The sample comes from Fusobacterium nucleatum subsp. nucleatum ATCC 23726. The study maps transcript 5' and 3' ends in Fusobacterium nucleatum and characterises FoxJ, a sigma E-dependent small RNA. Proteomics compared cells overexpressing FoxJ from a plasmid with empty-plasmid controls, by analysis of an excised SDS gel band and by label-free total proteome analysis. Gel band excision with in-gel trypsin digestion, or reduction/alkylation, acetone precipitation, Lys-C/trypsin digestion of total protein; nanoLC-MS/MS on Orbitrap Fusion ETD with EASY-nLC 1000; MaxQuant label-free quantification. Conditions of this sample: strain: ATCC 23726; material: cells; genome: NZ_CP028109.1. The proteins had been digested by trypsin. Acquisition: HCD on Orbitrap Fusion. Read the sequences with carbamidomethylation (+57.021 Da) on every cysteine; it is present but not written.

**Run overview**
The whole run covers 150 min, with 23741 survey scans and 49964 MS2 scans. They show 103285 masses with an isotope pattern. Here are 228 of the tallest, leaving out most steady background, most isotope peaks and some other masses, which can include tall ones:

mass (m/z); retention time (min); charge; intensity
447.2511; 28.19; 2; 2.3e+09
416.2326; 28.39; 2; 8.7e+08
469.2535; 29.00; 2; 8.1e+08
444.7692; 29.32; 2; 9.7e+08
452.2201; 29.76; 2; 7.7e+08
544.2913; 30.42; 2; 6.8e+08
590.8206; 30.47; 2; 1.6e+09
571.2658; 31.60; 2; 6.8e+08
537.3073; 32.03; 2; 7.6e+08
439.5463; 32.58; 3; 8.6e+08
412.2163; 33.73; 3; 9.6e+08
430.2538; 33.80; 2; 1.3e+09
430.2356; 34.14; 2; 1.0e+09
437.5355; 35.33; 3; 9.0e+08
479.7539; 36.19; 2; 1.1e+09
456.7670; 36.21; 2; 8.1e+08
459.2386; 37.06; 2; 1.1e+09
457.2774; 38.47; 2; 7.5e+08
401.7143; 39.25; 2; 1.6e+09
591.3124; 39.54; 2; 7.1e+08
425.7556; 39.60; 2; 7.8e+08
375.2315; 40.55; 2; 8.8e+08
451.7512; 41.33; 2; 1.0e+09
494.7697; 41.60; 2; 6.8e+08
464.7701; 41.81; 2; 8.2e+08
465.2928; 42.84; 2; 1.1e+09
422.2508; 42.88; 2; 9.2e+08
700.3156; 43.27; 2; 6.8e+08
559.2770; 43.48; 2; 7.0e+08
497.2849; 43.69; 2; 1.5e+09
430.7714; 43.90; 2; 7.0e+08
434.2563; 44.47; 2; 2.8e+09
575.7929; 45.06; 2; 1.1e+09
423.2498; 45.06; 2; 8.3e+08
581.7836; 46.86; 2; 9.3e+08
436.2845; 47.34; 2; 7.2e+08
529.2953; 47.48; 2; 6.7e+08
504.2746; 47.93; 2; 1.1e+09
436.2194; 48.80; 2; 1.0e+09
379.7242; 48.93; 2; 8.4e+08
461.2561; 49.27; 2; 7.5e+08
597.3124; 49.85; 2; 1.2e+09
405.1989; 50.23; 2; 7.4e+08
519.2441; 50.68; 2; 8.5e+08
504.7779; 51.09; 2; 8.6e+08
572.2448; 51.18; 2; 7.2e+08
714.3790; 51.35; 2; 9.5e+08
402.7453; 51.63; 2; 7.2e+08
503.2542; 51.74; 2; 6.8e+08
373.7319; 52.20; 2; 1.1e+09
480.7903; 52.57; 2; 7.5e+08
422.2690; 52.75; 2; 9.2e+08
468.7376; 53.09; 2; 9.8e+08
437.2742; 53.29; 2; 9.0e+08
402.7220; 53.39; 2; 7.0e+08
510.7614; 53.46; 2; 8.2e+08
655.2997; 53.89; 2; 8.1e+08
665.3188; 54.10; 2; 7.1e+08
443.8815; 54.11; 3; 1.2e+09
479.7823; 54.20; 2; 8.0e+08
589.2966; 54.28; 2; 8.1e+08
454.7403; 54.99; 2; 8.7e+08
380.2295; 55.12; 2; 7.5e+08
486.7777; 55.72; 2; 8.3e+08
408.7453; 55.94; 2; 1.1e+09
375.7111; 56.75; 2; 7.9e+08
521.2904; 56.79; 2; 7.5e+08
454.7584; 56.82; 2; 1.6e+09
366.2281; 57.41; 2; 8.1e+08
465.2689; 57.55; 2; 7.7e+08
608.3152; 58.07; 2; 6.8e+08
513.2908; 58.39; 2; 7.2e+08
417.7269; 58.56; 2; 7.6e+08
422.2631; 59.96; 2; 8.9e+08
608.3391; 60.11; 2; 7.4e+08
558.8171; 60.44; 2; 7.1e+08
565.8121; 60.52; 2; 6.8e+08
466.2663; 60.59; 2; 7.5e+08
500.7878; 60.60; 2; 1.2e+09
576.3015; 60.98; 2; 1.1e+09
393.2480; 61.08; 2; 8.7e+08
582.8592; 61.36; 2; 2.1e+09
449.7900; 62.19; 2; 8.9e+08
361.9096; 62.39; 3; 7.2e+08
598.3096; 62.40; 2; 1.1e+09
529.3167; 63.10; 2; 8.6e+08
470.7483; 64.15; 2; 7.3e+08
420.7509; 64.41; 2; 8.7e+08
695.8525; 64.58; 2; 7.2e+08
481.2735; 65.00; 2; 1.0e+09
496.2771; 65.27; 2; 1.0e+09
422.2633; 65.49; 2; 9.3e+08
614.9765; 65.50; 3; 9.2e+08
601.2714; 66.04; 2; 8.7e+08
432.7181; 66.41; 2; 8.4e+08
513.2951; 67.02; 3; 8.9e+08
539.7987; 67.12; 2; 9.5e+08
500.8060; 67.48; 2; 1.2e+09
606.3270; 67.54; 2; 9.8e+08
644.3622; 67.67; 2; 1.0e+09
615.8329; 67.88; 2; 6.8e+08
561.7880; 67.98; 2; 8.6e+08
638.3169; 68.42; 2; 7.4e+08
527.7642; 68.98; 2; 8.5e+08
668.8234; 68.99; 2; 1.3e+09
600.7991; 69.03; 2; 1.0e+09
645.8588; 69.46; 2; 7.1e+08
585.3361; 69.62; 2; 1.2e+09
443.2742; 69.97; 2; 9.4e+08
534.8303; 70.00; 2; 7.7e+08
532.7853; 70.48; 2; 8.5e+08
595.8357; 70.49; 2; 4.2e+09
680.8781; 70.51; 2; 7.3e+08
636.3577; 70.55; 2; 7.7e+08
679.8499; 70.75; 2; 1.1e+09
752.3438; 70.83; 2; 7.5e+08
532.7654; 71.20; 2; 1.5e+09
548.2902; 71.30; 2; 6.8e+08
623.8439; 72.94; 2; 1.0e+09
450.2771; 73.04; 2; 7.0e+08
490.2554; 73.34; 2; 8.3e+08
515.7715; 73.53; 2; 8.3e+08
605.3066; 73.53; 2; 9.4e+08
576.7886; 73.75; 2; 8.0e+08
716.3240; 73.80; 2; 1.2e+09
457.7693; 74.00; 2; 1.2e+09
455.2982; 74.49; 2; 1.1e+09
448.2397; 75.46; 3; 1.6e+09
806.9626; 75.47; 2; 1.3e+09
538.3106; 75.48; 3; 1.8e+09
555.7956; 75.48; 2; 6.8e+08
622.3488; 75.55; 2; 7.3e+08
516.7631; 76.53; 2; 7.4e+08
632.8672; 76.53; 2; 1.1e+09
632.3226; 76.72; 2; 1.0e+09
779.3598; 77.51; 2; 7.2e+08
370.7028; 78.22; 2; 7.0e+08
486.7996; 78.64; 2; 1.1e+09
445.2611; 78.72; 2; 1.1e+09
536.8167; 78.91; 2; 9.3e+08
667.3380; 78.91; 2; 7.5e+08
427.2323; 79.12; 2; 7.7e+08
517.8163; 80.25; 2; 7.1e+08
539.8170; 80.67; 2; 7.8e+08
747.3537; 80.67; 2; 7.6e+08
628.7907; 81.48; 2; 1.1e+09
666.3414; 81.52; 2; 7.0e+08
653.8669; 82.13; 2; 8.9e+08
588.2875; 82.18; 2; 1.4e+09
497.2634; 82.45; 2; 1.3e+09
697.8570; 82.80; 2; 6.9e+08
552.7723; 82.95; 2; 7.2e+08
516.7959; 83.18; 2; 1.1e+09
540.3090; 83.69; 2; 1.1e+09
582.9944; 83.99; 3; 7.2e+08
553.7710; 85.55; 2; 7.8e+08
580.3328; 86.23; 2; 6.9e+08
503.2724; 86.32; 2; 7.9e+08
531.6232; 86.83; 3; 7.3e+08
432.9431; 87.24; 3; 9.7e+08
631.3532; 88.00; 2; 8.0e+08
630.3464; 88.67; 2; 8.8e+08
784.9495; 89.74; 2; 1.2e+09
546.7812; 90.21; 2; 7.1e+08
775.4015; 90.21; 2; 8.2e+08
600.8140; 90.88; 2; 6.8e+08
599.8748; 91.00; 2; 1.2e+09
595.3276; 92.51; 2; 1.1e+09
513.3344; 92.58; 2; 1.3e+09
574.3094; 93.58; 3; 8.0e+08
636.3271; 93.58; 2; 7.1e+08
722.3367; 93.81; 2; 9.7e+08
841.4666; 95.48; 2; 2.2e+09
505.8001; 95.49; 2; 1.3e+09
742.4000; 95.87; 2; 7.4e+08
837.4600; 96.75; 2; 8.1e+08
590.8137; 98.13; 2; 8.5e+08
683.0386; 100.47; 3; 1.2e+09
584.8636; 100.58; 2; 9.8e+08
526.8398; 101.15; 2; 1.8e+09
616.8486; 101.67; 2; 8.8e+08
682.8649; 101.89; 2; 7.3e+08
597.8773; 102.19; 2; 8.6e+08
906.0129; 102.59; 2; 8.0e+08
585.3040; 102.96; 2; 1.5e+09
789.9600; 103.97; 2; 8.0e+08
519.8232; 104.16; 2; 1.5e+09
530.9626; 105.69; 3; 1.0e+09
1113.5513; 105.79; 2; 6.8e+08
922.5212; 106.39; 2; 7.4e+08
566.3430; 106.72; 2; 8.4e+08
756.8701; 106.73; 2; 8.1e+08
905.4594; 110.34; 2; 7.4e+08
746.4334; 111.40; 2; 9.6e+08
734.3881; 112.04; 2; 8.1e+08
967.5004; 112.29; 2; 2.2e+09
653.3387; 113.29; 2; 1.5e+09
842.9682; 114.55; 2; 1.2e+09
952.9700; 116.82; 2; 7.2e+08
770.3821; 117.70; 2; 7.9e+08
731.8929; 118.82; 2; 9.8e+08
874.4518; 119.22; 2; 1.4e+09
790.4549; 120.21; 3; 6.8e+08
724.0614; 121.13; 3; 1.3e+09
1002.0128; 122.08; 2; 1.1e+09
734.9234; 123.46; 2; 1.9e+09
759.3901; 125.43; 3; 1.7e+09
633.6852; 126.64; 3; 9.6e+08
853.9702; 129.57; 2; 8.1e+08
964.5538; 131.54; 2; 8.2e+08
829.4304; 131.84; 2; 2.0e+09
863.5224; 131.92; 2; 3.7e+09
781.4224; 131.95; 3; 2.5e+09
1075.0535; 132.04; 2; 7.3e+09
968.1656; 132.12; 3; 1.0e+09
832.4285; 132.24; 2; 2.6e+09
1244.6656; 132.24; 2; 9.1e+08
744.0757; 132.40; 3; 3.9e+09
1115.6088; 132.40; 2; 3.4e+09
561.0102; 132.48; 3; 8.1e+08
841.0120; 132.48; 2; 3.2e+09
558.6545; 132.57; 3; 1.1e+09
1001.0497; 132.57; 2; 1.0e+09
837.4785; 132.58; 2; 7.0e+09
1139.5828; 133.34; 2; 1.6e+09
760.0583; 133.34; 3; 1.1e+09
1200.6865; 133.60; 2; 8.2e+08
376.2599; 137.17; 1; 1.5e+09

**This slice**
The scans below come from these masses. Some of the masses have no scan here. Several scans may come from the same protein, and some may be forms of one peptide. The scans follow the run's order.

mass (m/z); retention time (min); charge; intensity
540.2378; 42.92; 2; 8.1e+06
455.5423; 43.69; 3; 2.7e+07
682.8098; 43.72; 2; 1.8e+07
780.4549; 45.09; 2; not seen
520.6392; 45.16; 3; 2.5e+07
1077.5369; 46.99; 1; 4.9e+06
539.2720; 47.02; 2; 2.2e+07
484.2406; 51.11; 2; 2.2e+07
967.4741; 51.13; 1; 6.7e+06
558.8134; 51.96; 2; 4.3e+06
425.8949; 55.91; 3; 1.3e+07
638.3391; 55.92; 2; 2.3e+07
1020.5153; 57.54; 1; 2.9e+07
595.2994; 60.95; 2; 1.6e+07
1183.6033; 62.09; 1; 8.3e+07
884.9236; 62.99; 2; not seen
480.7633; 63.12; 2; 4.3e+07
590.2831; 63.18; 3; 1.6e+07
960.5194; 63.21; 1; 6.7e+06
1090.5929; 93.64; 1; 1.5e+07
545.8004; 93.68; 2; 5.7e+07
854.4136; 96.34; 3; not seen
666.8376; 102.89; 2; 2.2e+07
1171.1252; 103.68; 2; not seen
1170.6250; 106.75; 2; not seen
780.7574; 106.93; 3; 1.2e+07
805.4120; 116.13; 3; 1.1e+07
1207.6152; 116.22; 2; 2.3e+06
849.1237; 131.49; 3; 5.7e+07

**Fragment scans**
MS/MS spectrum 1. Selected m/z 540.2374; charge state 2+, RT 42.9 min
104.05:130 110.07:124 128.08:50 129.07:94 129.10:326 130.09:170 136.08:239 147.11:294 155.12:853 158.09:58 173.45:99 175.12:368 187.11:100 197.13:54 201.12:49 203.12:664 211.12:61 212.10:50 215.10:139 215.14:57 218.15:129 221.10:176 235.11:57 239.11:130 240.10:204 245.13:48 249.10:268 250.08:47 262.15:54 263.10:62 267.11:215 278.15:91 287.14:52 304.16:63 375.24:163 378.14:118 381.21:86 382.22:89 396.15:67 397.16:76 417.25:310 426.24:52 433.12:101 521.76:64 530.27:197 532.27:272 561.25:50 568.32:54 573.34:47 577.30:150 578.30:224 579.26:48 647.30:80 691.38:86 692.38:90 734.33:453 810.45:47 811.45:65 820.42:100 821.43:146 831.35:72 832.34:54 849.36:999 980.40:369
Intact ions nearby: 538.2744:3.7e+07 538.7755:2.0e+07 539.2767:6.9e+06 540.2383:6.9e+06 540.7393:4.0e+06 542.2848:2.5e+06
Interpreted peaks: Imm-M 104.05 | y1-NH3 158.09 | y1 175.12 | a2 203.12 | y2-NH3 287.14 | y2 304.16 | y3 417.25 | int. DSDD 433.12 | y4 532.27 | y5 647.30 | y6 734.33 | y7-H2O 831.35 | y7-NH3 832.34 | y7 849.36 | y8 980.40
First choice: VMDSDDIER (high, 99%)

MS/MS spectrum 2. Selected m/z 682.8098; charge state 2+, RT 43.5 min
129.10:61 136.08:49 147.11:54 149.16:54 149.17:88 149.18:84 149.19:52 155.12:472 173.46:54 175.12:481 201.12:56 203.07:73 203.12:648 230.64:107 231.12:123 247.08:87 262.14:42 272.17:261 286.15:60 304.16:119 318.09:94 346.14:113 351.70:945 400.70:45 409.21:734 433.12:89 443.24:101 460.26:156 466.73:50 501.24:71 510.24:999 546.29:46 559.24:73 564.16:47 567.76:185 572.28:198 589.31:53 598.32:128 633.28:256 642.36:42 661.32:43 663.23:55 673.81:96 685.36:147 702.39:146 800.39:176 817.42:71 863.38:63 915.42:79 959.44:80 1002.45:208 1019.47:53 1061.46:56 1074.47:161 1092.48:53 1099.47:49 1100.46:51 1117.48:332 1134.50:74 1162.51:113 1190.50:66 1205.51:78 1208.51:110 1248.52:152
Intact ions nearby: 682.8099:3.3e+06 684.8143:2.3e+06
Against scan 1, the neutral mass is about 285.14 Da heavier. The peaks in common include that scan's y1 and y2. Shifted by that mass: scan 1's y3 to 702.39 (y5 here), y4 to 817.42 (y6 here), y6 to 1019.47 (y8 here), y7 to 1134.50 (y9 here).
Interpreted peaks: y1 175.12 | int. DS 203.07 | a2 203.12 | b2 231.12 | int. MD 247.08 | y2-H2O 286.15 | y2 304.16 | int. DSD 318.09 | b3 346.14 | y5++ 351.70 | y6-NH3++ 400.70 | y6++ 409.21 | int. DSDD 433.12 | y3-NH3 443.24 | y3 460.26 | y7++ 466.73 | y8-H2O++ 501.24 | y8++ 510.24 | y9-NH3++ 559.24 | y9++ 567.76 | y4-NH3 572.28 | y4 589.31 | y10++ 633.28 | b6 663.23 | prec-H2O++ 673.81 | y5-NH3 685.36 | y5 702.39 | y6-NH3 800.39 | y6 817.42 | y7-NH3 915.42 | y8-NH3 1002.45 | y8 1019.47 | b9 1061.46 | y9-NH3 1117.48 | y9 1134.50 | a10 1162.51 | b10 1190.50 | y10-NH3 1248.52
First choice: VMDSDDIERER (high, 99%)

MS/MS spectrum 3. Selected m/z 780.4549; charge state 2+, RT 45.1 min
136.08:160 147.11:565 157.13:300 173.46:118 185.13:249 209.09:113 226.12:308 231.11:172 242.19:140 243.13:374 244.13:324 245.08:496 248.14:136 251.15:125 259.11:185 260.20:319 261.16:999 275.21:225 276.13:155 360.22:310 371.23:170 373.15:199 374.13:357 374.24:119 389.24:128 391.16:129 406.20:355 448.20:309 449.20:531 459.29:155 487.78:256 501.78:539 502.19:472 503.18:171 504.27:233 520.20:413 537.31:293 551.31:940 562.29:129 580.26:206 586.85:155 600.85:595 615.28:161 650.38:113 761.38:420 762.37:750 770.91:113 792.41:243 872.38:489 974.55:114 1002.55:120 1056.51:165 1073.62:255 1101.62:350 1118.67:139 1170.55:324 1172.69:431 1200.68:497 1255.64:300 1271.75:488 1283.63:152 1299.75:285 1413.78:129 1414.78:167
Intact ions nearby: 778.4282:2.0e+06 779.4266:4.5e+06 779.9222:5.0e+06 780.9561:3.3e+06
Interpreted peaks: y1 147.11 | a2 157.13 | b2 185.13 | y2-NH3 244.13 | y2 261.16 | y3 360.22 | y4 459.29 | b9++ 501.78 | b10++ 551.31 | b11++ 600.85 | b12++ 650.38 | b7 792.41 | a9 974.55 | b9 1002.55 | a10 1073.62 | b10 1101.62 | y10 1118.67 | a11 1172.69 | b11 1200.68 | a12 1271.75 | b12 1299.75
First choice: ALEQGHRPIVVVNK (high, 99%)
Another precursor seems to contribute: ERNNASAEIANLKK/2 at m/z 779.43, with y2 275.21 | b8 872.38 | b10 1056.51 | b11 1170.55 | b12 1283.63

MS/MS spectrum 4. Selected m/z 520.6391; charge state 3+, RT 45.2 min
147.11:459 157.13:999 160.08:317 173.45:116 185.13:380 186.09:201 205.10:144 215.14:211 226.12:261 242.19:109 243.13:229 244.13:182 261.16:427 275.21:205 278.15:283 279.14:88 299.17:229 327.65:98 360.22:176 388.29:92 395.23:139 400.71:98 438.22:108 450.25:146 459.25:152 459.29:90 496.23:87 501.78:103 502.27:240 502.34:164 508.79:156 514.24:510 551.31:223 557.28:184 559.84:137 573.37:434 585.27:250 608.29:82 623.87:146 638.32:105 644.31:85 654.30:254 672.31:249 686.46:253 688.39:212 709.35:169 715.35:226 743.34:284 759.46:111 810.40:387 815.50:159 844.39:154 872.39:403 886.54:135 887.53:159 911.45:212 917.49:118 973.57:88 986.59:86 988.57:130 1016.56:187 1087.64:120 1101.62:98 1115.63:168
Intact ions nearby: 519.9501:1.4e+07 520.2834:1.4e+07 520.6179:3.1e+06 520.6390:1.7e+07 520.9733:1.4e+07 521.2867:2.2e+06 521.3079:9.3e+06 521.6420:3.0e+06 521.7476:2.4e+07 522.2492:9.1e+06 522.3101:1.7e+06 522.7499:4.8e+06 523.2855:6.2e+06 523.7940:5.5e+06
The same neutral mass as scan 3, in a different charge state and at about the same time. The peaks in common include scan 3's b2, b9++, b10, b10++, y1, y2, y3 and y4.
Interpreted peaks: y1 147.11 | a2 157.13 | b2 185.13 | y2-NH3 244.13 | y2 261.16 | y3 360.22 | y4 459.29 | b9++ 501.78 | b10++ 551.31 | y10++ 559.84 | y11++ 623.87 | y12++ 688.39 | b10 1101.62
First choice: ALEQGHRPIVVVNK (high, 99%)
Another precursor seems to contribute: ERNNASAEIANLKK/3 at m/z 519.95, with y2 275.21 | y3 388.29 | y4 502.34 | b4 514.24 | y5 573.37 | b5 585.27 | b6 672.31 | y6 686.46 | b7 743.34 | y7 815.50 | b8 872.39 | y8 886.54 | y9 973.57

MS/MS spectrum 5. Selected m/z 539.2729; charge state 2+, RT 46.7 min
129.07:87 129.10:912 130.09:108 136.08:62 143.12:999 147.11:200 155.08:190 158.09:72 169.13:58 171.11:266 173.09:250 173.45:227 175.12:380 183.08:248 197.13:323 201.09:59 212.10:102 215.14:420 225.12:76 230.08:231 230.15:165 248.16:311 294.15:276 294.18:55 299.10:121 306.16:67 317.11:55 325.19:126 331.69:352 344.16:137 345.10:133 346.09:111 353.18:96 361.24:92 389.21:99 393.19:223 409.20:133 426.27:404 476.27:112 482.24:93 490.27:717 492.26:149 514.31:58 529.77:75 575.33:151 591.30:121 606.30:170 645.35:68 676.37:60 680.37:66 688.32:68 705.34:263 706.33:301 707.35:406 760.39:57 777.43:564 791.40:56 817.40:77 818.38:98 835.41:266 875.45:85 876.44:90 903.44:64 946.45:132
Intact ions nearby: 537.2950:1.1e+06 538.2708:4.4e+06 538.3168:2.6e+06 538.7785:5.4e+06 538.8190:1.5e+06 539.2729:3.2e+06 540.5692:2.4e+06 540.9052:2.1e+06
Interpreted peaks: y1-NH3 158.09 | y1 175.12 | a2 215.14 | b2-H2O 225.12 | y2 306.16 | b3-H2O 353.18 | y3 393.19 | y7-H2O++ 409.20 | y4 492.26 | y5 606.30 | y6 707.35 | y7-H2O 817.40 | y7-NH3 818.38 | y7 835.41
First choice: EIQTNVSMR (high, 99%)

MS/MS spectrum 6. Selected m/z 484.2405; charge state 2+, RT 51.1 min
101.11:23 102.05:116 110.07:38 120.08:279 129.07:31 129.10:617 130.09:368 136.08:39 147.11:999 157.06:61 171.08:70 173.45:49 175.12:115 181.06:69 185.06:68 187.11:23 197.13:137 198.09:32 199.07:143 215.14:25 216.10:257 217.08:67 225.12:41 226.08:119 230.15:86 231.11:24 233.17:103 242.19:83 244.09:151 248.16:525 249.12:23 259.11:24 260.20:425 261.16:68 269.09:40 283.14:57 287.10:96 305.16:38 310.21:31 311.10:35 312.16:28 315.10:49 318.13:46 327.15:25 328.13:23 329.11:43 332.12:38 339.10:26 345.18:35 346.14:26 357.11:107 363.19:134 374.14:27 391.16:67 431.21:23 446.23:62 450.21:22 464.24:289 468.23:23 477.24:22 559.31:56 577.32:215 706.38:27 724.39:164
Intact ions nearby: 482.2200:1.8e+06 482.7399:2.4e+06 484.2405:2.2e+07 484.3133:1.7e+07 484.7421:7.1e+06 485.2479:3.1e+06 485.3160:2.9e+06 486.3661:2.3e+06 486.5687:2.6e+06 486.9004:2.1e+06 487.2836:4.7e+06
Interpreted peaks: Imm-K 101.11 | Imm-E 102.05 | Imm-F 120.08 | y1-H2O 129.10 | y1-NH3 130.09 | y1 147.11 | int. LT-H2O 197.13 | int. TD-H2O 199.07 | int. LT 215.14 | a2 216.10 | int. TD 217.08 | b2-H2O 226.08 | y2-H2O 230.15 | int. FL-CO 233.17 | b2 244.09 | y2 248.16 | int. FL 261.16 | int. TDT 318.13 | y3-H2O 345.18 | y3 363.19 | b3-NH3 374.14 | b3 391.16 | int. LTDT 431.21 | y4-H2O 446.23 | y4 464.24 | int. FLTD 477.24 | y5-H2O 559.31 | y5 577.32 | y6-H2O 706.38 | y6 724.39
First choice: NEFLTDTK (high, 99%)

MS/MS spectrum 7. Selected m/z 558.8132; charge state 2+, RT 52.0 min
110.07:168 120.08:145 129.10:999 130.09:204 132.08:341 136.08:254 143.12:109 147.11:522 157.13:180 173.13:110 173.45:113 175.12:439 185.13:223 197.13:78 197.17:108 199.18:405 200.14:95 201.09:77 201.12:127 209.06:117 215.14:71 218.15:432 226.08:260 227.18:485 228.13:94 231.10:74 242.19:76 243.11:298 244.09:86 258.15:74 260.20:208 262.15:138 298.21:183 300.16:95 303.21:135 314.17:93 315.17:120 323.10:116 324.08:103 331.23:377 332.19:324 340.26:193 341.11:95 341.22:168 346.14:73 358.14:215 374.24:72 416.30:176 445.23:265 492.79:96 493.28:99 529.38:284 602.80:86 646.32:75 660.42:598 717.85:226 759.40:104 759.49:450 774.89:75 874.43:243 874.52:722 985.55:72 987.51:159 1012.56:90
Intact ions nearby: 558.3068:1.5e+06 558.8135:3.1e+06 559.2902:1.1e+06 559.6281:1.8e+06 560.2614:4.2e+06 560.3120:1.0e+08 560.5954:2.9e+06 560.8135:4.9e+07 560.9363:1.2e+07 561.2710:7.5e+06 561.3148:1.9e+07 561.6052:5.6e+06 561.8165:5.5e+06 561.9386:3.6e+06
Interpreted peaks: y1 175.12 | b2-NH3 226.08 | b2 243.11 | y2 303.21 | b3-NH3 341.11 | int. DVM 346.14 | b3 358.14 | y3 416.30 | y8-H2O++ 492.79 | y8-NH3++ 493.28 | y4 529.38 | y5 660.42 | y6 759.49 | y7 874.52 | y8-NH3 985.55
First choice: NQDVMLIKR (high, 99%)

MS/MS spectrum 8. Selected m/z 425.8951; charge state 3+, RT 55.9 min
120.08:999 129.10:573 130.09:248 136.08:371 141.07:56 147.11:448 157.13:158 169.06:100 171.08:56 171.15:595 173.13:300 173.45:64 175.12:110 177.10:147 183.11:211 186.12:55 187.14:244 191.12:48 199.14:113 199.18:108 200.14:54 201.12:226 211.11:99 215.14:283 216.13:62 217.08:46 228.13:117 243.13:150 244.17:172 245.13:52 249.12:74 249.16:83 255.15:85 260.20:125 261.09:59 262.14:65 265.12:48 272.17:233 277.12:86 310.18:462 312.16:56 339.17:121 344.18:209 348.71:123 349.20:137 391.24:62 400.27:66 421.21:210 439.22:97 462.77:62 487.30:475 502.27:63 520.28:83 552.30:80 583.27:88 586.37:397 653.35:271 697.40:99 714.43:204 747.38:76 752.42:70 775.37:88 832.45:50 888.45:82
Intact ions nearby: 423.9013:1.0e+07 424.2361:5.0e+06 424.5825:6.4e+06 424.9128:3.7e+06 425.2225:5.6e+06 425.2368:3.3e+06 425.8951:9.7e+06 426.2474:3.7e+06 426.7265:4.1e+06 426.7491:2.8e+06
Interpreted peaks: Imm-F 120.08 | b2-H2O 169.06 | y1 175.12 | y2-NH3 255.15 | y2 272.17 | y6-H2O++ 348.71 | y6-NH3++ 349.20 | y3 400.27 | y8-H2O++ 462.77 | y4 487.30 | y5 586.37 | y6-NH3 697.40 | y6 714.43
First choice: EGFEVQVSKPR (high, 99%)
Another precursor seems to contribute: VVTLEYK/2 at m/z 426.25, with y1 147.11 | b2 199.14 | y2 310.18 | y3 439.22 | y4 552.30 | y5 653.35 | y6 752.42

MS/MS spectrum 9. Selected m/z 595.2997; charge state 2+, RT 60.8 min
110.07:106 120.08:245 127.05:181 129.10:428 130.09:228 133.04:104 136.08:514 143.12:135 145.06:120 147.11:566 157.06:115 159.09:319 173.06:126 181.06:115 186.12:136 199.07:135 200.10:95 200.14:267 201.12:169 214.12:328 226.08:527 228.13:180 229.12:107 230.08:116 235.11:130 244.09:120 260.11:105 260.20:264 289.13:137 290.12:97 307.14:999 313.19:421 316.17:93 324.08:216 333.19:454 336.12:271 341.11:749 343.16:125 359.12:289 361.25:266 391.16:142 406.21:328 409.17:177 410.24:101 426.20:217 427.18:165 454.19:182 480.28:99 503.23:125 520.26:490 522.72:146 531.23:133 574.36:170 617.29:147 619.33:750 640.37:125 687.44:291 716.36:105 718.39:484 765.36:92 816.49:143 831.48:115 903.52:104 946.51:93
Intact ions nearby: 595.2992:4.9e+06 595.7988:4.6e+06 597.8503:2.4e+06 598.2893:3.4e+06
Interpreted peaks: y1-H2O 129.10 | y1-NH3 130.09 | Imm-C(cam) 133.04 | y1 147.11 | int. VN-CO 186.12 | int. DL-CO 201.12 | int. VN 214.12 | b2-H2O 226.08 | int. DL 229.12 | int. ND 230.08 | b2 244.09 | int. VC 260.11 | y2-H2O 289.13 | y2-NH3 290.12 | y2 307.14 | int. VVN 313.19 | b3-H2O 341.11 | int. NDL 343.16 | b3 359.12 | y3 406.21 | b4-H2O 454.19 | y4-NH3 503.23 | y4 520.26 | y5 619.33 | y6 718.39 | y7 831.48 | y8 946.51
First choice: ENDLVVNVCK (high, 99%)

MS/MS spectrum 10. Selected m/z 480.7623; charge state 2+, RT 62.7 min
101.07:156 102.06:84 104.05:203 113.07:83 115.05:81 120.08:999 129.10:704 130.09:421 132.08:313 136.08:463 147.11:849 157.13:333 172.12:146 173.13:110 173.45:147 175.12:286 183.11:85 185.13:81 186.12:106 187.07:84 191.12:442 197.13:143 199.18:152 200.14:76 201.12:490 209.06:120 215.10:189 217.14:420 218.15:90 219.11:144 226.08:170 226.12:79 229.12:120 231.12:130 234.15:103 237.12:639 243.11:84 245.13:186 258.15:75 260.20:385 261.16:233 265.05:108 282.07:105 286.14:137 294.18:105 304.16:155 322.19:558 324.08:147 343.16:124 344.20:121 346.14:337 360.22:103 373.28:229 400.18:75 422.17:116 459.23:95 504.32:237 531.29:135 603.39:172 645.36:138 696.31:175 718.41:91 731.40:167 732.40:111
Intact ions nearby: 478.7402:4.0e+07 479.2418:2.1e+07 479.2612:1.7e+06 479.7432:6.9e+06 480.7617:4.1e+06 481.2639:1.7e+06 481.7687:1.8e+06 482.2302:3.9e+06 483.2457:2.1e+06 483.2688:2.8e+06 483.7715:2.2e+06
Relative to scan 7, this peptide measures about 156.10 Da lighter. The peaks in common include that scan's b2. Shifted by that mass: scan 7's y2 to 147.11 (y1 here), y3 to 260.20 (y2 here), y4 to 373.28 (y3 here), y5 to 504.32 (y4 here), y6 to 603.39 (y5 here).
Interpreted peaks: Imm-Q 101.07 | Imm-M 104.05 | y1-H2O 129.10 | y1-NH3 130.09 | y1 147.11 | b2-NH3 226.08 | b2 243.11 | y2 260.20 | int. QDV 343.16 | int. VML 344.20 | int. DVM 346.14 | y3 373.28 | int. DVML 459.23 | y4 504.32 | y5 603.39 | y6 718.41
First choice: NQDVMLIK (high, 99%)

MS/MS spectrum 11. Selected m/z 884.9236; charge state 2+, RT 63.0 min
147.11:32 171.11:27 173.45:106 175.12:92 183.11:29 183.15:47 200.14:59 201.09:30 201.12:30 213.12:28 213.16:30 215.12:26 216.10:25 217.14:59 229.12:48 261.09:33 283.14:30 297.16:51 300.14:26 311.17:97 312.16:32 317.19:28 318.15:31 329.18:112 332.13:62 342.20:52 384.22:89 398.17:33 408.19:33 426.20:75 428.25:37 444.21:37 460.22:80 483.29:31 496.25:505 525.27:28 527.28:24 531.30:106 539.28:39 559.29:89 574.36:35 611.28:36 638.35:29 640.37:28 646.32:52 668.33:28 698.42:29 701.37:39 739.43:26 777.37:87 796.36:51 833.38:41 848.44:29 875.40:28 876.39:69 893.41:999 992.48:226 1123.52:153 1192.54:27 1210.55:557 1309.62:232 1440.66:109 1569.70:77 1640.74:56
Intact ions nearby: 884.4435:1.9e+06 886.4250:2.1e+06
Interpreted peaks: y1 175.12 | b2-NH3 183.11 | b2 200.14 | int. AE 201.09 | int. EM 261.09 | int. PGQ 283.14 | int. MVS-H2O 300.14 | b3-H2O 311.17 | b3-NH3 312.16 | int. MVS 318.15 | b3 329.18 | int. AEM 332.13 | int. PGQD 398.17 | b4 460.22 | y4 496.25 | a5 531.30 | b5 559.29 | y5 611.28 | b6 646.32 | b7 777.37 | y7 796.36 | y8-H2O 875.40 | y8 893.41 | y9 992.48 | y10 1123.52 | y11-H2O 1192.54 | y11 1210.55 | y12 1309.62 | y13 1440.66 | y14 1569.70 | y15 1640.74
First choice: KAEMVSMVPGQDGYTR (high, 99%)

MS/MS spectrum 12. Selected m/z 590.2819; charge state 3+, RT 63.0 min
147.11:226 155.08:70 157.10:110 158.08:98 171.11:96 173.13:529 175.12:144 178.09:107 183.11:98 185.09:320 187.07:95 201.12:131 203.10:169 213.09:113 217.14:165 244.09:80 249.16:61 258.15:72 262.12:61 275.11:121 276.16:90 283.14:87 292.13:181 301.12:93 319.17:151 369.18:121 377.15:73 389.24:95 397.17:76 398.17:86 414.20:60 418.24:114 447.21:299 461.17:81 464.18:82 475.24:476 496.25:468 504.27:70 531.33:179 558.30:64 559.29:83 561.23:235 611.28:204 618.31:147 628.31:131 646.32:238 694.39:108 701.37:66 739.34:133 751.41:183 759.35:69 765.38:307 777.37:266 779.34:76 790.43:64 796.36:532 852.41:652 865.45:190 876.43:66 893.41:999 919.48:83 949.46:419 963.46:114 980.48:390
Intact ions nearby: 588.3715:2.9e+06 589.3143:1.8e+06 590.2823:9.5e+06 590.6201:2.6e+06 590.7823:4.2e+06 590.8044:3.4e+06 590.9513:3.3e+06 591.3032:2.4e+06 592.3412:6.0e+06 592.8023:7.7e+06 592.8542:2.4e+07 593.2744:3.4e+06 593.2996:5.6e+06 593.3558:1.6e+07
The same neutral mass as scan 11, at another charge and at about the same time. Shared peaks include that scan's b5, b6, b7, y1, y4, y5, y7 and y8.
Interpreted peaks: y1 175.12 | b2-NH3 183.11 | int. PGQ 283.14 | int. GQD 301.12 | int. PGQD 398.17 | y8++ 447.21 | int. QDGY 464.18 | y4 496.25 | b5 559.29 | y5 611.28 | b6-H2O 628.31 | b6 646.32 | y6 739.34 | b7-H2O 759.35 | b7 777.37 | y7-NH3 779.34 | y7 796.36 | b8 876.43 | y8 893.41
First choice: KAEMVSMVPGQDGYTR (high, 99%)

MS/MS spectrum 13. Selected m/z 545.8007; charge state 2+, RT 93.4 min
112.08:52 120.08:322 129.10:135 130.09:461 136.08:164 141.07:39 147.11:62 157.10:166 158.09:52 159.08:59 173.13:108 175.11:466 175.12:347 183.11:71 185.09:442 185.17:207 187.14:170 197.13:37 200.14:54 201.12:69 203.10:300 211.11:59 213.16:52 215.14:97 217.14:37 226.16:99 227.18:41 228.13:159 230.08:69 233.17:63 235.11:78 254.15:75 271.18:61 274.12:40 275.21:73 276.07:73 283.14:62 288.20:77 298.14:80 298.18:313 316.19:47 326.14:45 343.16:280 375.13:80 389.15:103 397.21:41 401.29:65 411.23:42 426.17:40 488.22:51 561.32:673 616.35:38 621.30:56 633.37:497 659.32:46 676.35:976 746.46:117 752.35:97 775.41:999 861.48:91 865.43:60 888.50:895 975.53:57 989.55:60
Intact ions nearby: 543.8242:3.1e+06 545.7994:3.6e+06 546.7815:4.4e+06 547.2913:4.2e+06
Interpreted peaks: y1-NH3 158.09 | a2 175.11 | y1 175.12 | b2-H2O 185.09 | int. LV-CO 185.17 | int. TL-CO 187.14 | int. TL-H2O 197.13 | b2 203.10 | int. LV 213.16 | int. TL 215.14 | int. LL 227.18 | y2-NH3 271.18 | int. CL 274.12 | int. DC 276.07 | y2 288.20 | b3-H2O 298.18 | b3 316.19 | int. VDC 375.13 | int. DCL 389.15 | y3 401.29 | int. LVDC 488.22 | y4 561.32 | y5-NH3 659.32 | y5 676.35 | y6 775.41 | y7 888.50 | y8 989.55
First choice: TTLVDCLLR (high, 99%)
Another precursor seems to contribute: INDIPTLFR/2 at m/z 544.81, with b2 228.13 | b3 343.16 | y5 633.37 | y6 746.46 | y7 861.48 | y8 975.53

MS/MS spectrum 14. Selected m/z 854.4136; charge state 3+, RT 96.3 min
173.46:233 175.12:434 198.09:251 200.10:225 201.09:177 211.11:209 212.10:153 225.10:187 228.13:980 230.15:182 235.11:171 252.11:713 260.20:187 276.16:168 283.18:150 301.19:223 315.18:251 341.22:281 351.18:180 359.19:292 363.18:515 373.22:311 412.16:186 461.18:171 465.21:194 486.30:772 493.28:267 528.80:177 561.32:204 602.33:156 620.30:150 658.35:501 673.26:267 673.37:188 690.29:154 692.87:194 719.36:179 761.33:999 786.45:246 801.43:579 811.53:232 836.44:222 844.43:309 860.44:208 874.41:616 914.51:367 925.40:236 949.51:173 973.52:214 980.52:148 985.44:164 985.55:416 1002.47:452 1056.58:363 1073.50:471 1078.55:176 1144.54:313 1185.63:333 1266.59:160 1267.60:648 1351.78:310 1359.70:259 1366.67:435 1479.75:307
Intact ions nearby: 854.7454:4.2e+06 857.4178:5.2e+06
Interpreted peaks: y1 175.12 | b3-H2O 198.09 | y3 373.22 | y4 486.30 | y6 658.35 | y7 786.45 | y8 949.51 | y16++ 1002.47 | y9 1078.55
First choice: GTGILNHSFFDYEEYKGDIPTR isolated at M+2 (fairly high, 90%)

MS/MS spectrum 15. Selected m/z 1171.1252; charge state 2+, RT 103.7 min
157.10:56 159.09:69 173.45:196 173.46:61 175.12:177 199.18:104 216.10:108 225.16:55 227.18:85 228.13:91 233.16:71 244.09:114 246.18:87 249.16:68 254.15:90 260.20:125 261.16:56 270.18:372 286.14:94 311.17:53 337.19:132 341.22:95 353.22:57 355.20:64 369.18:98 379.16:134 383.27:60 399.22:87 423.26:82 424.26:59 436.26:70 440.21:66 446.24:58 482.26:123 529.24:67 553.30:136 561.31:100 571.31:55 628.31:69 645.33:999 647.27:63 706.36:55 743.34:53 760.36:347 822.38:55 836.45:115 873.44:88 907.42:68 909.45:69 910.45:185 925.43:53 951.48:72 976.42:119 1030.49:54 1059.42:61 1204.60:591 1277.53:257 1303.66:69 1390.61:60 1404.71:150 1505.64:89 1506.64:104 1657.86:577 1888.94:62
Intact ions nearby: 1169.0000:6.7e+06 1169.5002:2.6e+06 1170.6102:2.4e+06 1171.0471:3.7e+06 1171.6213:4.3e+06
Interpreted peaks: b2 157.10 | y1 175.12 | int. LI-CO 199.18 | int. QD-CO 216.10 | int. LI 227.18 | int. NL 228.13 | int. QD 244.09 | int. PGV 254.15 | b3 270.18 | int. PGVT 355.20 | b4 383.27 | y5-NH3 628.31 | y5 645.33 | y6-NH3 743.34 | y6 760.36 | y7 873.44 | y10 1204.60 | y11 1303.66 | y12 1404.71 | y15 1657.86
First choice: GVLIATEPGVTVPYALN(deam)NLQDR (high, 98%)

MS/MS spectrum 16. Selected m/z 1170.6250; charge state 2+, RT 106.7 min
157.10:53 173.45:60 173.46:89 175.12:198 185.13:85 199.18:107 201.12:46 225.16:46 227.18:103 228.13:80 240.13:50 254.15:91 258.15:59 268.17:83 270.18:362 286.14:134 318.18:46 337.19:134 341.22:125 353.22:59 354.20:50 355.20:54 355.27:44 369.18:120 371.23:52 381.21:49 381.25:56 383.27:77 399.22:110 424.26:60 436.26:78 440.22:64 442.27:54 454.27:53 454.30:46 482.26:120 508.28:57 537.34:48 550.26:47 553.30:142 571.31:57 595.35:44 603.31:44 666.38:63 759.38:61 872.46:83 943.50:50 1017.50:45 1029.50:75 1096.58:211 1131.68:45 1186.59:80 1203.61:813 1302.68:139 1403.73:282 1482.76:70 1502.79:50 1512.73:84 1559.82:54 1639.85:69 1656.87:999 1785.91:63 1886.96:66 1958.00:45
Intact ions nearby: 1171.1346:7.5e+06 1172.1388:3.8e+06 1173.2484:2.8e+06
Against scan 15, this peptide measures about 1.00 Da lighter. Recurring here: scan 15's b2, b3, b4 and y1. Shifted by that mass: that scan's y6 to 759.38, y7 to 872.46, y10 to 1203.61, y11 to 1302.68, y12 to 1403.73.
Interpreted peaks: b2 157.10 | y1 175.12 | int. IA 185.13 | int. LI-CO 199.18 | int. VT 201.12 | int. LI 227.18 | int. LN 228.13 | int. GVT-H2O 240.13 | int. PGV 254.15 | int. GVT 258.15 | b3 270.18 | int. PGVT 355.20 | a4 355.27 | b4 383.27 | int. PGVTV 454.27 | b5 454.30 | b6-H2O 537.34 | b7-H2O 666.38 | y6 759.38 | y7 872.46 | y8 943.50 | y10-NH3 1186.59 | y10 1203.61 | y11 1302.68 | y12 1403.73 | y13 1502.79 | y14 1559.82 | y15-NH3 1639.85 | y15 1656.87 | y16 1785.91 | y17 1886.96 | y18 1958.00
First choice: GVLIATEPGVTVPYALNNLQDR (fairly high, 90%)

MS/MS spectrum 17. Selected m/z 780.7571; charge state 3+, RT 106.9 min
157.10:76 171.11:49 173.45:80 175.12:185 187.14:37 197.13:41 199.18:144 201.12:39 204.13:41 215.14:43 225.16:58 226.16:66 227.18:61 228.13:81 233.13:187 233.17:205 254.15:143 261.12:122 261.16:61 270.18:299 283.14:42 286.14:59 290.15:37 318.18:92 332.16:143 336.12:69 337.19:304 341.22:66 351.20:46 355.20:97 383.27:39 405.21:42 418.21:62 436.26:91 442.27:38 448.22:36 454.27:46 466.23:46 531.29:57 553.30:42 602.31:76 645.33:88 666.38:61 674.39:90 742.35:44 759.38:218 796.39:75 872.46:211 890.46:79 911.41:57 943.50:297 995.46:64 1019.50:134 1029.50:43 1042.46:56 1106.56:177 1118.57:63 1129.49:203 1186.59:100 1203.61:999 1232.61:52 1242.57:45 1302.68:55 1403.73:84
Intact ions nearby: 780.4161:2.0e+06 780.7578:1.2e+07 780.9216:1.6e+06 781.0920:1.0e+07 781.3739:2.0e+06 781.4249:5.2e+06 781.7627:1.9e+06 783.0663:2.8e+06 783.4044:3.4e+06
The same neutral mass as scan 16, in a different charge state and at about the same time. Shared peaks include that scan's b4, y1, y6, y7, y8, y10, y11 and y12.
Interpreted peaks: b2 157.10 | y1 175.12 | int. VP 197.13 | int. LI-CO 199.18 | int. VT 201.12 | int. LI 227.18 | int. LN 228.13 | int. PY-CO 233.13 | int. PGV 254.15 | int. PY 261.12 | b3 270.18 | y2 290.15 | int. PYA 332.16 | int. PGVT 355.20 | b4 383.27 | y3 418.21 | int. PGVTV 454.27 | y4 531.29 | y10++ 602.31 | y5 645.33 | b7-H2O 666.38 | y6-NH3 742.35 | y6 759.38 | y7 872.46 | y8 943.50 | y9 1106.56 | y10-NH3 1186.59 | y10 1203.61 | y11 1302.68 | y12 1403.73
First choice: GVLIATEPGVTVPYALNNLQDR (high, 99%)

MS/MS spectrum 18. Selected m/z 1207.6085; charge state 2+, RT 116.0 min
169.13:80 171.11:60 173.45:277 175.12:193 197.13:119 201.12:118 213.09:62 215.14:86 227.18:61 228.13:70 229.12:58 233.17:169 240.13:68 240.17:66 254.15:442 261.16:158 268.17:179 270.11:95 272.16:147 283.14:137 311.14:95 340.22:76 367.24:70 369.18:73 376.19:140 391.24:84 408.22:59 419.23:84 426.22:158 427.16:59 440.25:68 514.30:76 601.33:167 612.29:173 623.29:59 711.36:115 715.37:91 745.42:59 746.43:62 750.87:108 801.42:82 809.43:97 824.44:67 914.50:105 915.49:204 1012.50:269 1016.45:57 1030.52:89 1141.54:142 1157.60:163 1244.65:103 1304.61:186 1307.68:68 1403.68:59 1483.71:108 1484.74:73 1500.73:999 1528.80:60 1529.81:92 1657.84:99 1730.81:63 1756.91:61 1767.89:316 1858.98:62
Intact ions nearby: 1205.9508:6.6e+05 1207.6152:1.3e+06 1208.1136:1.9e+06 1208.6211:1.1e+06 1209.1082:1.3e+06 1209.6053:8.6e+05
Interpreted peaks: int. PV-CO 169.13 | int. GI 171.11 | y1 175.12 | int. PV 197.13 | int. LD-CO 201.12 | int. DP 213.09 | int. TL 215.14 | int. LD 229.12 | int. LF-CO 233.17 | b3-H2O 254.15 | int. LF 261.16 | int. PGI 268.17 | int. DPG 270.11 | b3 272.16 | int. GIPV 367.24 | int. FLD 376.19 | a4 391.24 | b4 419.23 | y3 426.22 | b5-H2O 514.30 | y5 612.29 | y6 711.36 | y13++ 750.87 | b8 801.42 | y7 824.44 | b9 914.50 | y9 1012.50 | y10 1141.54 | y11 1304.61 | y12 1403.68 | y13-NH3 1483.71 | y13 1500.73 | y16 1767.89
First choice: GTLFLDPGIPVYEGMIVGEHNR (high, 99%)

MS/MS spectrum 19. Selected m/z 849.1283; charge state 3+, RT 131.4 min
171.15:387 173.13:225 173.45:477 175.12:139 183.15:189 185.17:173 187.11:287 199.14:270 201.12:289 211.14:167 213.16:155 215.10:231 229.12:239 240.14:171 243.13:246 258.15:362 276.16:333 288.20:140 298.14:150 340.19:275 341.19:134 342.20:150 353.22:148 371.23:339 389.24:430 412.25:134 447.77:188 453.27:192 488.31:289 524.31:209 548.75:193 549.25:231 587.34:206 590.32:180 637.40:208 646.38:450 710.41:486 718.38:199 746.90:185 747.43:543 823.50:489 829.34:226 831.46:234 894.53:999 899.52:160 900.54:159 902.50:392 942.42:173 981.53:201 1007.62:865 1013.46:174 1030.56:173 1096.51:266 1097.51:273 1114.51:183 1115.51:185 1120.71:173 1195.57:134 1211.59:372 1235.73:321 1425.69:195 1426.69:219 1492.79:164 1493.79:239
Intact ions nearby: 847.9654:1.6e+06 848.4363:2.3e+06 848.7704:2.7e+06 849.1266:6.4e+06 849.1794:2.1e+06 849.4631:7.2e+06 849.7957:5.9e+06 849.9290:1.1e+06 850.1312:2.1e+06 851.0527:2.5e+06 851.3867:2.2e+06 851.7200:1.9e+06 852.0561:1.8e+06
Interpreted peaks: int. TV-CO 173.13 | int. PI-CO 183.15 | int. VI-CO 185.17 | int. DV-CO 187.11 | int. TV 201.12 | int. PI 211.14 | int. VI 213.16 | int. DV 215.10 | int. ID 229.12 | int. LE 243.13 | y2-H2O 258.15 | y2 276.16 | int. LEP 340.19 | int. LID 342.20 | b3-H2O 353.22 | b3 371.23 | y3 389.24 | b7++ 412.25 | b8++ 447.77 | int. LEPI 453.27 | y4 488.31 | int. PIELA 524.31 | int. PIELAL 637.40 | y6 646.38 | b6 710.41 | y7 747.43 | b7 823.50 | b8 894.53 | y9 981.53 | b9 1007.62 | y19-H2O++ 1030.56 | b10 1120.71 | y11 1211.59 | b11 1235.73 | y13 1425.69 | y13 M+1 1426.69
First choice: KLEPIELALIDVDDSFTGTVIEK (high, 99%)

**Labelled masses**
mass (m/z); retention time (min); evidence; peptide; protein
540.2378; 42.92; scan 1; VMDSDDIER; typA
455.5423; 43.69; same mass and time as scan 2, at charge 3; VMDSDDIERER; typA
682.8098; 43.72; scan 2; VMDSDDIERER; typA
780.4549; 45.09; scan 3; ALEQGHRPIVVVNK; typA
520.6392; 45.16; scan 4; ALEQGHRPIVVVNK; typA
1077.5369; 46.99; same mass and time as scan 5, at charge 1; EIQTNVSMR; typA
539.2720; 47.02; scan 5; EIQTNVSMR; typA
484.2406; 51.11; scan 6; NEFLTDTK; typA
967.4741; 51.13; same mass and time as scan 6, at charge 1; NEFLTDTK; typA
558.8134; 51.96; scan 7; NQDVMLIKR; typA
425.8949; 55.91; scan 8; EGFEVQVSKPR; typA
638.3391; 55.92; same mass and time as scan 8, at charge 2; EGFEVQVSKPR; typA
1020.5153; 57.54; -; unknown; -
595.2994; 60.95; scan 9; ENDLVVNVCK; typA
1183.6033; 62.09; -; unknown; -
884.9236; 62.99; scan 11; KAEMVSMVPGQDGYTR; typA
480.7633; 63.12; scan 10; NQDVMLIK; typA
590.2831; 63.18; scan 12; KAEMVSMVPGQDGYTR; typA
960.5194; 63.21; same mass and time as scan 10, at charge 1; NQDVMLIK; typA
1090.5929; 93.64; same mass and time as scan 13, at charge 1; TTLVDCLLR; typA
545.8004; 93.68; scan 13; TTLVDCLLR; typA
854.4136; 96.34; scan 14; GTGILNHSFFDYEEYKGDIPTR isolated at M+2; typA
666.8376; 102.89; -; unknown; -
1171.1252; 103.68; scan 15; GVLIATEPGVTVPYALN(deam)NLQDR; typA
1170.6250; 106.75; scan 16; GVLIATEPGVTVPYALNNLQDR; typA
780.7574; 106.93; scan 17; GVLIATEPGVTVPYALNNLQDR; typA
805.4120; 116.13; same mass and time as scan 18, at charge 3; GTLFLDPGIPVYEGMIVGEHNR; typA
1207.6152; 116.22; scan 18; GTLFLDPGIPVYEGMIVGEHNR; typA
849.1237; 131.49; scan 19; KLEPIELALIDVDDSFTGTVIEK; typA

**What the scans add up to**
- Scans 1, 2, 3, 4, 5, 6, 7, 8, 9, 10, 11, 12, 13, 14, 15, 16, 17, 18 and 19: 15 peptides of Large ribosomal subunit assembly factor BipA (typA, D5RAP1). These scans cover residues 17-25, 42-52, 116-129, 234-242, 338-346, 376-386, 396-418, 423-438, 453-482 and 485-538 of its 605 residues.